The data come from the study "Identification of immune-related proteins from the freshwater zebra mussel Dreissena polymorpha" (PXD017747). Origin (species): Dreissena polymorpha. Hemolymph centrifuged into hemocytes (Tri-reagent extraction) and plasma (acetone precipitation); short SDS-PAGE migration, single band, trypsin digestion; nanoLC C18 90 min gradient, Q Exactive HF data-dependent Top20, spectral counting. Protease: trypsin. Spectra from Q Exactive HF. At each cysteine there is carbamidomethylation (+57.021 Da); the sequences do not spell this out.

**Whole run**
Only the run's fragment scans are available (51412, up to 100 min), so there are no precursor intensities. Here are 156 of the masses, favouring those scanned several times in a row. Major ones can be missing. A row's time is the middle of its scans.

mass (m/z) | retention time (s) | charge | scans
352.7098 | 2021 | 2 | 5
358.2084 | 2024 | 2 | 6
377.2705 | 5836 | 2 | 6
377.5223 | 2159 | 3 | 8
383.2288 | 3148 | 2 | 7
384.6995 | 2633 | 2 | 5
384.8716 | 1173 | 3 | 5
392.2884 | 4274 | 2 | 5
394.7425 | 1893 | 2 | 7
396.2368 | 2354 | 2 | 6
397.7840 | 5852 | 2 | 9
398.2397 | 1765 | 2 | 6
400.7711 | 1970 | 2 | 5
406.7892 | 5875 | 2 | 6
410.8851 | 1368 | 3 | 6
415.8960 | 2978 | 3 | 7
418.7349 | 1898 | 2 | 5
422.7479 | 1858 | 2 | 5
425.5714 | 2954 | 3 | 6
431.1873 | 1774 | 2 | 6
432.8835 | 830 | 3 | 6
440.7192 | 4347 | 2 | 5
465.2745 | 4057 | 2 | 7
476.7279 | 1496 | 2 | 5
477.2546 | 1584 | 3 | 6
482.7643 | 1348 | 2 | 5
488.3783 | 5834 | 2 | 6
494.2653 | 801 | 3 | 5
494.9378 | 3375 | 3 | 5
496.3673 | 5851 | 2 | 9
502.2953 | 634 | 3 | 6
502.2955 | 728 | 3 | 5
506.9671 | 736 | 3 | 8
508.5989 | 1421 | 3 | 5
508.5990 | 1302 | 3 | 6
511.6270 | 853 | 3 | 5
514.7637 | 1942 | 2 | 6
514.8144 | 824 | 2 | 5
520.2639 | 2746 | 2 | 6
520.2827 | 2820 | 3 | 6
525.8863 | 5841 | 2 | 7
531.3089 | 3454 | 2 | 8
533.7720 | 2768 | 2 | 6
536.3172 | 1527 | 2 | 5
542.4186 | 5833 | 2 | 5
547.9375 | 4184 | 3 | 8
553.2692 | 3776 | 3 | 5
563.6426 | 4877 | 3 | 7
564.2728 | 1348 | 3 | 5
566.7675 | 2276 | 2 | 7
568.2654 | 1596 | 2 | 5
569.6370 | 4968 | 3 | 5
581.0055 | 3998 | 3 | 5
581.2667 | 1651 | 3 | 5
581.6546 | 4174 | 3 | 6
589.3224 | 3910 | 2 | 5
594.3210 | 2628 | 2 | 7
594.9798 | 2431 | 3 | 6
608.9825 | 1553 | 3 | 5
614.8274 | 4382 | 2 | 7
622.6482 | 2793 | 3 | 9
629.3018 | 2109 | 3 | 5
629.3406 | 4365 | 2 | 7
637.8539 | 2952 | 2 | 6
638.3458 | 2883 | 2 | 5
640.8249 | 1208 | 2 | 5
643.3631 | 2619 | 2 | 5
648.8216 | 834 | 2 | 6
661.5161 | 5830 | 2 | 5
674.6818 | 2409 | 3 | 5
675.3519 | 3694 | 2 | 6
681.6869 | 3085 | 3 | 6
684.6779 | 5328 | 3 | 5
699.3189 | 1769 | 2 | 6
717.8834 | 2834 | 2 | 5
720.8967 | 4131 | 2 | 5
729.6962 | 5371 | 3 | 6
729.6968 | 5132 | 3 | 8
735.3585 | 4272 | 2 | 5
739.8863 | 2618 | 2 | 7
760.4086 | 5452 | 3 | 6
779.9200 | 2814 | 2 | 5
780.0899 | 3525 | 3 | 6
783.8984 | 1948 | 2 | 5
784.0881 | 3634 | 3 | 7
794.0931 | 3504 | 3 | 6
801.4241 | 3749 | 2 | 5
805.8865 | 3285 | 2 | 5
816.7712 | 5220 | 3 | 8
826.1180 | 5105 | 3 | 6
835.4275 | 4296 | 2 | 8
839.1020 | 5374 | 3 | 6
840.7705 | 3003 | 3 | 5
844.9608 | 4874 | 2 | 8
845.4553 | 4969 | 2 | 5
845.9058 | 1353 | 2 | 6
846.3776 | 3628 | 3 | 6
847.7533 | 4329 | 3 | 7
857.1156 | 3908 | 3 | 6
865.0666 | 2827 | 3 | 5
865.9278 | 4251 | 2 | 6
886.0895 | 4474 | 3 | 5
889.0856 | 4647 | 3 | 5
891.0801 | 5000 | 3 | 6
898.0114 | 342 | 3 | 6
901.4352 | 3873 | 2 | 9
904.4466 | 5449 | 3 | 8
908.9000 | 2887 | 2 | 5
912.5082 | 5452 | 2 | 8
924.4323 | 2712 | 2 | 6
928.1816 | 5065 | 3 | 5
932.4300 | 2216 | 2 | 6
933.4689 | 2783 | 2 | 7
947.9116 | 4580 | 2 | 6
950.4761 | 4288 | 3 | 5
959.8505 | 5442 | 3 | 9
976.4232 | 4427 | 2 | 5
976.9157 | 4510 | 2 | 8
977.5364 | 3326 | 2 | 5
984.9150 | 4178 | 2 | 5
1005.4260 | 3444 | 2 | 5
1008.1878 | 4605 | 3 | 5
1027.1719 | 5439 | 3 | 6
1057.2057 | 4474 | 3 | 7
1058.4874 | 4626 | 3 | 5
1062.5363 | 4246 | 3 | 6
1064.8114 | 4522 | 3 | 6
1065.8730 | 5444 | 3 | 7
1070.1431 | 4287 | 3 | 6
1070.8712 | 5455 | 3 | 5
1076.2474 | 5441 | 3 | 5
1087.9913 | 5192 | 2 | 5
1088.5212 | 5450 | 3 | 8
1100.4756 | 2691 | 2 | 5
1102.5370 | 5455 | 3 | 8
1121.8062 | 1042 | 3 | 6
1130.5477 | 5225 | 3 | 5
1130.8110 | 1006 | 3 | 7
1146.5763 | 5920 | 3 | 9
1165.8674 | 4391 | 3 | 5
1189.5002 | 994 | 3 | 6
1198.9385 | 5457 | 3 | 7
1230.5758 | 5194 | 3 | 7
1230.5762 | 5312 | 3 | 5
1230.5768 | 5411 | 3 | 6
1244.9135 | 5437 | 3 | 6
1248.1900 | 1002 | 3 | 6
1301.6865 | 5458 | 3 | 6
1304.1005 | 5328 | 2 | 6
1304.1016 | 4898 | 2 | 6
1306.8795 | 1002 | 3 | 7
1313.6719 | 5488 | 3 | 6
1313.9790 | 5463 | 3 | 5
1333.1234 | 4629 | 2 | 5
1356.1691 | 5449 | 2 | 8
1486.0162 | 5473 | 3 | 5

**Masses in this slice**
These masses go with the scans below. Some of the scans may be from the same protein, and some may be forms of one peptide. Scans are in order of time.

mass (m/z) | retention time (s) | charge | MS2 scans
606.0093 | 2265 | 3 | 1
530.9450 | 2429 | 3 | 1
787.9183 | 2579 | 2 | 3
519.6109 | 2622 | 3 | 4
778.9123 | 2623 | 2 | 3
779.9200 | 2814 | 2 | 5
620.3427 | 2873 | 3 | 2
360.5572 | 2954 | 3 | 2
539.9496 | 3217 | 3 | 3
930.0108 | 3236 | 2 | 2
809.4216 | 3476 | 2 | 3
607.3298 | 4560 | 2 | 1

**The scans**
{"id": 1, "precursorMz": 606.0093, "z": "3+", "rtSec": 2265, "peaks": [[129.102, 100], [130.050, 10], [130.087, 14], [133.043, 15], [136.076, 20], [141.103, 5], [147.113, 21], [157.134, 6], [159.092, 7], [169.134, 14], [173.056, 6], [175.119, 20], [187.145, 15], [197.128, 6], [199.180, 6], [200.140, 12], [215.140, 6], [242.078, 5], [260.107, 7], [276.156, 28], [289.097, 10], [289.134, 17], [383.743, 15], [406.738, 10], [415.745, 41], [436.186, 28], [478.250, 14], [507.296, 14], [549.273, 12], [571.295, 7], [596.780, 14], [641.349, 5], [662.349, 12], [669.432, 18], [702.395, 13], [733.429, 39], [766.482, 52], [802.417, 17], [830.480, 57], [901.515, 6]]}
Best match: MQKEITALAPPTM[+15.9949]KIK
Confidence: 90%
From: Actin (DPMN_090958, A0A9D4QYS5)
Fragment ions:
* 129.102 = y1-H2O
* 130.087 = y1-NH3
* 147.113 = y1
* 260.107 = b2
* 383.743 = y7-CH4SO²⁺
* 406.738 = y7-H2O²⁺
* 415.745 = y7²⁺
* 571.295 = internal PPTM[+15.9949]K
* 641.349 = b12²⁺
* 669.432 = y6-CH4SO
* 733.429 = y6
* 766.482 = y7-CH4SO
* 802.417 = b7
* 830.480 = y7
* 901.515 = y8

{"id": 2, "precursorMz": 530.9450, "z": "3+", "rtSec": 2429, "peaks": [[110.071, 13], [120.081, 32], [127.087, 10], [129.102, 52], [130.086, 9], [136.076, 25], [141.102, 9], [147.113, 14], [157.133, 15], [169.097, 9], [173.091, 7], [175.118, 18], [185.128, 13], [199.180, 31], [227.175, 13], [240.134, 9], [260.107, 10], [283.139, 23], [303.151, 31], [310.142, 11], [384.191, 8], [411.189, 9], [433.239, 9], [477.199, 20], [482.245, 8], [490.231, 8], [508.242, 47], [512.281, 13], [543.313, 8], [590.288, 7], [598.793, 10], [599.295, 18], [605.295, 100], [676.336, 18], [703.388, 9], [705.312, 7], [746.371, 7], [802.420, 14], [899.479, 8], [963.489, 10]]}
Against scan 1, this peptide measures about 225.19 Da lighter. The peaks in common include that scan's b2 and y1. Moved by the same mass, divided by the ion's charge: scan 1's y6 to 508.242 (y4 here), y7 to 605.295 (y5 here), y7²⁺ to 303.151 (y5²⁺ here), y8 to 676.336 (y6 here).
Best match: MQKEITALAPPTM[+31.9898]K
Confidence: 90%
From: Actin (DPMN_090958, A0A9D4QYS5)
Fragment ions:
* 129.102 = y1-H2O
* 130.086 = y1-NH3
* 147.113 = y1
* 260.107 = b2
* 303.151 = y5²⁺
* 310.142 = y2
* 411.189 = y3
* 490.231 = y4-H2O
* 508.242 = y4
* 605.295 = y5
* 676.336 = y6

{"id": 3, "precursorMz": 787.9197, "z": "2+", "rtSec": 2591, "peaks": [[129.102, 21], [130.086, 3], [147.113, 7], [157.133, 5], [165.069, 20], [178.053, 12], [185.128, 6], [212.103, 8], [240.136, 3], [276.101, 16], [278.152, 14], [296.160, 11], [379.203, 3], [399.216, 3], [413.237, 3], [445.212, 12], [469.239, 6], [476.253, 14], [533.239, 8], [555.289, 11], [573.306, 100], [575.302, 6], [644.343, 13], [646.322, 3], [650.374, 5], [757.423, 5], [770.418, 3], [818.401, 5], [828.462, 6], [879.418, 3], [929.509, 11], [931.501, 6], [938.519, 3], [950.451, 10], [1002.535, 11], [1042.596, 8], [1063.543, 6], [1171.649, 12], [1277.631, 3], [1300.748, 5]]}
Best match: M[+15.9949]QKEITALAPPTMK
Confidence: 99%
From: Actin (DPMN_090958, A0A9D4QYS5)
Fragment ions:
* 129.102 = y1-H2O
* 130.086 = y1-NH3
* 147.113 = y1
* 157.133 = internal AL-CO
* 185.128 = internal AL
* 212.103 = b2-CH4SO
* 276.101 = b2
* 278.152 = y2
* 296.160 = internal PPT
* 379.203 = y3
* 469.239 = b4-CH4SO
* 476.253 = y4
* 533.239 = b4
* 555.289 = y5-H2O
* 573.306 = y5
* 644.343 = y6
* 646.322 = b5
* 650.374 = y12²⁺
* 757.423 = y7
* 818.401 = b7
* 828.462 = y8
* 929.509 = y9
* 931.501 = b8
* 1002.535 = b9
* 1042.596 = y10
* 1171.649 = y11

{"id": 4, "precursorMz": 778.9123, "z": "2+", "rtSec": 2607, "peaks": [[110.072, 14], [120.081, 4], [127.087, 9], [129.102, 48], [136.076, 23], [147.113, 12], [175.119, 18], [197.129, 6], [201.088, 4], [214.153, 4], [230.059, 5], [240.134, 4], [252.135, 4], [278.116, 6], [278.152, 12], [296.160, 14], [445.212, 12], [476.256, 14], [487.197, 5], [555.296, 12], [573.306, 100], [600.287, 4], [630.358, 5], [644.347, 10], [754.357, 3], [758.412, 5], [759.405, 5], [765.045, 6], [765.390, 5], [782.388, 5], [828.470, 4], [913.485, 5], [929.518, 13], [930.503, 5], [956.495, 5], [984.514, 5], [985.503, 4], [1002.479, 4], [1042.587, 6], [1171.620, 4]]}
Compared with scan 3, this peptide measures about 18.01 Da lighter. Shared peaks include that scan's y1, y2, y4, y5, y6, y8, y9 and y10. Shifted by that mass: scan 3's b8 to 913.485, b9 to 984.514.
Best match: M[+15.9949]QKE[-18.0106]ITALAPPTMK
Confidence: 85%
From: Actin (DPMN_090958, A0A9D4QYS5)
Fragment ions:
* 129.102 = y1-H2O
* 147.113 = y1
* 240.134 = internal KE[-18.0106]
* 278.152 = y2
* 296.160 = internal PPT
* 476.256 = y4
* 555.296 = y5-H2O
* 573.306 = y5
* 644.347 = y6
* 782.388 = b7-H2O
* 828.470 = y8
* 913.485 = b8
* 929.518 = y9
* 984.514 = b9
* 1042.587 = y10

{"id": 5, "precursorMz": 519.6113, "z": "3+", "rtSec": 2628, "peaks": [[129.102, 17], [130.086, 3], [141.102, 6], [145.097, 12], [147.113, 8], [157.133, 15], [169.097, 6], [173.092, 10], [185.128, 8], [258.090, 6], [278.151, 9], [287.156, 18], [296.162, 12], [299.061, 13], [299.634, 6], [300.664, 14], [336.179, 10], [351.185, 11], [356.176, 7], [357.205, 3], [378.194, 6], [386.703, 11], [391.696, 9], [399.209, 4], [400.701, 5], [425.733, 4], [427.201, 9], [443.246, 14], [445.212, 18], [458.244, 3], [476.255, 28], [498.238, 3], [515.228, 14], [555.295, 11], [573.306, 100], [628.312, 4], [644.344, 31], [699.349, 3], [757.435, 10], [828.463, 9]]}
The same neutral mass as scan 4, at another charge and at about the same time. Shared peaks include scan 4's y1, y2, y4, y5, y6 and y8.
Best match: M[+15.9949]QKE[-18.0106]ITALAPPTMK
Confidence: 65%
Also possible: M[+15.9949]QKEIT[-18.0106]ALAPPTMK (10%)
Too few site-determining ions to place the modification firmly.
From: Actin (DPMN_090958, A0A9D4QYS5), if the peptide is right
Fragment ions (top candidate):
* 129.102 = y1-H2O
* 130.086 = y1-NH3
* 141.102 = internal AP-CO
* 145.097 = internal TA-CO
* 147.113 = y1
* 157.133 = internal AL-CO
* 169.097 = internal AP
* 173.092 = internal TA
* 185.128 = internal AL
* 258.090 = b2-H2O
* 278.151 = y2
* 287.156 = y5²⁺
* 296.162 = internal PPT
* 356.176 = b6-H2O²⁺
* 391.696 = b7-H2O²⁺
* 400.701 = b7²⁺
* 427.201 = internal PPTM
* 458.244 = y4-H2O
* 476.255 = y4
* 515.228 = b4
* 555.295 = y5-H2O
* 573.306 = y5
* 628.312 = b5
* 644.344 = y6
* 757.435 = y7
* 828.463 = y8

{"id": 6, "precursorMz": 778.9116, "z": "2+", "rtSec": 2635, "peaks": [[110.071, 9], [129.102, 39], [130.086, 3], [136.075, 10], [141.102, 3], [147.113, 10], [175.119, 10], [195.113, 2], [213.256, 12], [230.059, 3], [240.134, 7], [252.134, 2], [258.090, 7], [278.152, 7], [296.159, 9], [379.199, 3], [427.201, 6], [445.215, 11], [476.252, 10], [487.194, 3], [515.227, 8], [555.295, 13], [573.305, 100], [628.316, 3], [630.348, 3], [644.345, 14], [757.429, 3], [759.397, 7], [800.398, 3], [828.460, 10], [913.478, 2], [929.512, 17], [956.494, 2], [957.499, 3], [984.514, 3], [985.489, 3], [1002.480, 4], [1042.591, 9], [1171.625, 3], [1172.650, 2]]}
The same neutral mass and time as scan 4, whose b9, y2, y4, y5, y6, y8, y9 and y10 are here too. So this is probably the same peptide, although on its own this scan gives no match.
Best match: unassigned

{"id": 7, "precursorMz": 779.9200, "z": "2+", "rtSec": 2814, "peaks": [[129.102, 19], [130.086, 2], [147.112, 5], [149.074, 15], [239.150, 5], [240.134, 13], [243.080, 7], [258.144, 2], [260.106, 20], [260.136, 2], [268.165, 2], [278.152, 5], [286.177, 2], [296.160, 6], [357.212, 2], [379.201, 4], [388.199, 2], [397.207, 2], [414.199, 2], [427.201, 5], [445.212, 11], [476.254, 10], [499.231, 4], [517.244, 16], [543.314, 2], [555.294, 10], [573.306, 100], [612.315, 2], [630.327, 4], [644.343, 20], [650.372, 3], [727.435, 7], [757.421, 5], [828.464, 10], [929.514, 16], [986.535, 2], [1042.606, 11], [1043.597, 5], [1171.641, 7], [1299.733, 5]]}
Compared with scan 3, this peptide measures about 16.00 Da lighter. The peaks in common include that scan's y4, y5, y6, y7, y8, y9, y11 and y12²⁺. Moved by the same mass: scan 3's b2 to 260.106, b4 to 517.244, b5 to 630.327, b9 to 986.535.
Best match: MQKEITALAPPTMK
Confidence: 99%
From: Actin (DPMN_090958, A0A9D4QYS5)
Fragment ions:
* 129.102 = y1-H2O
* 130.086 = y1-NH3
* 147.112 = y1
* 240.134 = internal KE-H2O
* 243.080 = b2-NH3
* 258.144 = internal KE
* 260.106 = b2
* 268.165 = internal ITA-H2O
* 278.152 = y2
* 286.177 = internal ITA
* 296.160 = internal PPT
* 357.212 = internal TALA
* 379.201 = y3
* 388.199 = b3
* 427.201 = internal PPTM
* 476.254 = y4
* 499.231 = b4-H2O
* 517.244 = b4
* 555.294 = y5-H2O
* 573.306 = y5
* 612.315 = b5-H2O
* 630.327 = b5
* 644.343 = y6
* 650.372 = y12²⁺
* 757.421 = y7
* 828.464 = y8
* 929.514 = y9
* 986.535 = b9
* 1171.641 = y11
* 1299.733 = y12

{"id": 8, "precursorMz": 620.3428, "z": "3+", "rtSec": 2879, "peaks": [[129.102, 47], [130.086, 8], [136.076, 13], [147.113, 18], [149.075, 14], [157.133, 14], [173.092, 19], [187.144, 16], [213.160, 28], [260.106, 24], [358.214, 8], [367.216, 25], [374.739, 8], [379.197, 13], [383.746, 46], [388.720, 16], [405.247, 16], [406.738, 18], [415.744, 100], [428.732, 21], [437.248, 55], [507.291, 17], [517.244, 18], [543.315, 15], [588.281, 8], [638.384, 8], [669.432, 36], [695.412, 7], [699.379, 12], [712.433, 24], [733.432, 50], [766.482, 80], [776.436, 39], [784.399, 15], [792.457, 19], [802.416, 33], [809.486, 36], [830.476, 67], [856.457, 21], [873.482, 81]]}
Best match: MQKEITALAPPTM[+15.9949]K[+43.0058]IK
Confidence: 40%
From: Actin (DPMN_090958, A0A9D4QYS5), if the peptide is right
Fragment ions:
* 129.102 = y1-H2O
* 130.086 = y1-NH3
* 147.113 = y1
* 260.106 = b2
* 388.720 = y6²⁺
* 405.247 = y7-CH4SO²⁺
* 428.732 = y7-NH3²⁺
* 437.248 = y7²⁺
* 517.244 = b4
* 712.433 = y6-CH4SO
* 776.436 = y6
* 784.399 = b7-H2O
* 802.416 = b7
* 809.486 = y7-CH4SO
* 856.457 = y7-NH3
* 873.482 = y7

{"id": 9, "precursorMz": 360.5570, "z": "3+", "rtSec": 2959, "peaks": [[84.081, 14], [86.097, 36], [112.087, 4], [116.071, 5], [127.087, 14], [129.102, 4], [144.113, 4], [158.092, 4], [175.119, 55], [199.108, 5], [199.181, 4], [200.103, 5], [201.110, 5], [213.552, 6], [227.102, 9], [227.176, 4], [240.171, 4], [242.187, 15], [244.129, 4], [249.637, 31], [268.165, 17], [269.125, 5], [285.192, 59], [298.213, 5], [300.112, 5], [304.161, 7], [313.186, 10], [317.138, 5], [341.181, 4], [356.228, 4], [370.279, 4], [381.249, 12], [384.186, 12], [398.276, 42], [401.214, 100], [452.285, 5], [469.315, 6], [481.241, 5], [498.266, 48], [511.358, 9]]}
Best match: IK[+43.0058]IIAPPER
Confidence: 75%
Also possible: [+43.0058]-IKIIAPPER (15%)
Too few site-determining ions to place the modification firmly.
From: Actin (DPMN_090958, A0A9D4QYS5)
Fragment ions (top candidate):
* 86.097 = Imm-L/I
* 112.087 = Imm-R-NH3
* 158.092 = y1-NH3
* 175.119 = y1
* 199.108 = internal PE-CO
* 199.181 = internal II-CO
* 201.110 = y3²⁺
* 227.102 = internal PE
* 227.176 = internal II
* 249.637 = y4²⁺
* 268.165 = b2-NH3
* 285.192 = b2
* 298.213 = internal IIA
* 304.161 = y2
* 370.279 = a3
* 381.249 = b3-NH3
* 384.186 = y3-NH3
* 398.276 = b3
* 401.214 = y3
* 469.315 = internal K[+43.0058]IIA
* 481.241 = y4-NH3
* 498.266 = y4
* 511.358 = b4

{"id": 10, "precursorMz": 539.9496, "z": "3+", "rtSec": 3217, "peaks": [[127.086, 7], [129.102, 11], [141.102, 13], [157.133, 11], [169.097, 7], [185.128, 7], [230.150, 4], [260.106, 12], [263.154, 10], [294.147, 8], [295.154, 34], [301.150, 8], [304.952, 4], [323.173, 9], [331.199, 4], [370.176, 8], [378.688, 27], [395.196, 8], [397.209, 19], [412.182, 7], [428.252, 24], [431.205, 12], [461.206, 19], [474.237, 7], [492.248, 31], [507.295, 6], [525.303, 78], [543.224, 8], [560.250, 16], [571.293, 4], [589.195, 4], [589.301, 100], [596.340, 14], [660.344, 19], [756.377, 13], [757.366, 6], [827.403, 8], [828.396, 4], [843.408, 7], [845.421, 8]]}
Best match: MQK[+43.0058]EITALAPPTM[+15.9949]K
Confidence: 90%
From: Actin (DPMN_090958, A0A9D4QYS5)
Fragment ions:
* 129.102 = y1-H2O
* 141.102 = internal AP-CO
* 157.133 = internal AL-CO
* 169.097 = internal AP
* 185.128 = internal AL
* 230.150 = y2-CH4SO
* 260.106 = b2
* 263.154 = y5-CH4SO²⁺
* 294.147 = y2
* 295.154 = y5²⁺
* 301.150 = internal K[+43.0058]E
* 331.199 = y3-CH4SO
* 378.688 = b6-H2O²⁺
* 395.196 = y3
* 428.252 = y4-CH4SO
* 431.205 = b3
* 474.237 = y4-H2O
* 492.248 = y4
* 525.303 = y5-CH4SO
* 543.224 = b4-NH3
* 560.250 = b4
* 571.293 = y5-H2O
* 589.301 = y5
* 596.340 = y6-CH4SO
* 660.344 = y6
* 756.377 = b6-H2O
* 827.403 = b7-H2O
* 828.396 = b7-NH3
* 845.421 = b7

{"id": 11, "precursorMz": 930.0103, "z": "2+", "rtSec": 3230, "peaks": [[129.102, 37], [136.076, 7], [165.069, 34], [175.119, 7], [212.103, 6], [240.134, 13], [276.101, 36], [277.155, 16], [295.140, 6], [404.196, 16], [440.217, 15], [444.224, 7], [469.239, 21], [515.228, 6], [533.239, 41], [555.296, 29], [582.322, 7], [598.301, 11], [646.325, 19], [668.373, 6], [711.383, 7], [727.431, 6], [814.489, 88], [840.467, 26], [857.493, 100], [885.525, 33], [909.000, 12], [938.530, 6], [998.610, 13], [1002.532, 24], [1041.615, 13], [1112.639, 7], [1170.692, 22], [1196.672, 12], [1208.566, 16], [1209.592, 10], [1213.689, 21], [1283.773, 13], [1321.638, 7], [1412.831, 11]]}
Best match: M[+15.9949]QKEITALAPPTMK[+43.0058]IK
Confidence: 35%
From: Actin (DPMN_090958, A0A9D4QYS5), if the peptide is right
Fragment ions:
* 129.102 = y1-H2O
* 212.103 = b2-CH4SO
* 276.101 = b2
* 404.196 = b3
* 469.239 = b4-CH4SO
* 515.228 = b4-H2O
* 533.239 = b4
* 582.322 = b5-CH4SO
* 598.301 = internal PPTMK[+43.0058]
* 646.325 = b5
* 711.383 = internal PPTMK[+43.0058]I
* 840.467 = y7-NH3
* 857.493 = y7
* 938.530 = b9-CH4SO
* 1002.532 = b9
* 1041.615 = y9
* 1112.639 = y10
* 1196.672 = y11-NH3
* 1213.689 = y11

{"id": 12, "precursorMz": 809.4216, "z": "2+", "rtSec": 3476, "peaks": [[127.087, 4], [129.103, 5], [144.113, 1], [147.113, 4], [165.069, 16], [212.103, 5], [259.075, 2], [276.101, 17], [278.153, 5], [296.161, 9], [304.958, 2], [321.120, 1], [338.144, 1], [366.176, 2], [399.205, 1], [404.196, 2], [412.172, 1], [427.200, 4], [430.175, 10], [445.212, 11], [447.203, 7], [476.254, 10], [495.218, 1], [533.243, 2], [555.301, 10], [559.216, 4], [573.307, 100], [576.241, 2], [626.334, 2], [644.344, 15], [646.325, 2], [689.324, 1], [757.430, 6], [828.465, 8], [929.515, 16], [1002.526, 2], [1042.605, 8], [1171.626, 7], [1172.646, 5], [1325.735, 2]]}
Against scan 3, this peptide measures about 43.00 Da heavier. Shared peaks include scan 3's y4, y5, y6, y7, y8, y9, y10 and y11. Moved by the same mass: that scan's b4 to 576.241, b5 to 689.324.
Best match: M[+15.9949]QK[+43.0058]EITALAPPTMK
Confidence: 90%
From: Actin (DPMN_090958, A0A9D4QYS5)
Fragment ions:
* 129.103 = y1-H2O
* 147.113 = y1
* 212.103 = b2-CH4SO
* 259.075 = b2-NH3
* 276.101 = b2
* 278.153 = y2
* 296.161 = internal PPT
* 427.200 = internal PPTM
* 430.175 = b3-NH3
* 447.203 = b3
* 476.254 = y4
* 555.301 = y5-H2O
* 559.216 = b4-NH3
* 573.307 = y5
* 576.241 = b4
* 626.334 = y6-H2O
* 644.344 = y6
* 689.324 = b5
* 757.430 = y7
* 828.465 = y8
* 929.515 = y9
* 1042.605 = y10
* 1171.626 = y11

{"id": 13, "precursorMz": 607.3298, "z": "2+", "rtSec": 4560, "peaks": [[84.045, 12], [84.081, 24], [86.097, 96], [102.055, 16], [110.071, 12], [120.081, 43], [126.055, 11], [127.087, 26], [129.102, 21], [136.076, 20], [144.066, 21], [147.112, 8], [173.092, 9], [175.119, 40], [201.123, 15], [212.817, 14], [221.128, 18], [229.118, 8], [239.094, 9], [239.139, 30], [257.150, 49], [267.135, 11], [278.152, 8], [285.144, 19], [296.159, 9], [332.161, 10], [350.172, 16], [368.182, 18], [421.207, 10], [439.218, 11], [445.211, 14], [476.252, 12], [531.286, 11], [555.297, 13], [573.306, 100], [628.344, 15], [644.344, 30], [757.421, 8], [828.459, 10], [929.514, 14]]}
Against scan 7, this peptide measures about 345.18 Da lighter. Recurring here: that scan's y1, y2, y4, y5, y6, y7, y8 and y9. Moved by the same mass: that scan's b5 to 285.144 (b2 here).
Best match: [+42.0106]-EITALAPPTMK
Confidence: 80%
From: Actin (DPMN_090958, A0A9D4QYS5), if the peptide is right
Fragment ions:
* 84.045 = Imm-E-H2O
* 84.081 = Imm-K-NH3
* 86.097 = Imm-L/I
* 102.055 = Imm-E
* 129.102 = y1-H2O
* 144.066 = a1
* 147.112 = y1
* 173.092 = internal TA
* 257.150 = a2
* 267.135 = b2-H2O
* 278.152 = y2
* 285.144 = b2
* 296.159 = internal PPT
* 368.182 = b3-H2O
* 439.218 = b4-H2O
* 476.252 = y4
* 555.297 = y5-H2O
* 573.306 = y5
* 644.344 = y6
* 757.421 = y7
* 828.459 = y8
* 929.514 = y9

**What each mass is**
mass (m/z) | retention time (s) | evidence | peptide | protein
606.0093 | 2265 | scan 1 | MQKEITALAPPTM[+15.9949]KIK | Actin (A0A9D4QYS5)
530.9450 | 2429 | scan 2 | MQKEITALAPPTM[+31.9898]K | Actin (A0A9D4QYS5)
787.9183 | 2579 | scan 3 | M[+15.9949]QKEITALAPPTMK | Actin (A0A9D4QYS5)
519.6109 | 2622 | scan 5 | M[+15.9949]QKE[-18.0106]ITALAPPTMK (uncertain) | Actin (A0A9D4QYS5), if the peptide is right
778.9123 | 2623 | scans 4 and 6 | M[+15.9949]QKE[-18.0106]ITALAPPTMK | Actin (A0A9D4QYS5)
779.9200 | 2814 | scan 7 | MQKEITALAPPTMK | Actin (A0A9D4QYS5)
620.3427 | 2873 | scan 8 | MQKEITALAPPTM[+15.9949]K[+43.0058]IK (only a guess) | Actin (A0A9D4QYS5), if the peptide is right
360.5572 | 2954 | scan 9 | IK[+43.0058]IIAPPER (site uncertain) | Actin (A0A9D4QYS5)
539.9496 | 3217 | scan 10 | MQK[+43.0058]EITALAPPTM[+15.9949]K | Actin (A0A9D4QYS5)
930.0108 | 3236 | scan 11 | M[+15.9949]QKEITALAPPTMK[+43.0058]IK (only a guess) | Actin (A0A9D4QYS5), if the peptide is right
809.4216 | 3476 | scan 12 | M[+15.9949]QK[+43.0058]EITALAPPTMK | Actin (A0A9D4QYS5)
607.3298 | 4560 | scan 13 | [+42.0106]-EITALAPPTMK (uncertain) | Actin (A0A9D4QYS5), if the peptide is right

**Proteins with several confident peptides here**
- Scans 1, 2, 3, 4, 7, 9, 10 and 12: 3 peptides of Actin (DPMN_090958, A0A9D4QYS5). These scans cover residues 314-336 of its 376 residues. Scans 5, 8, 11 and 13 may belong here too.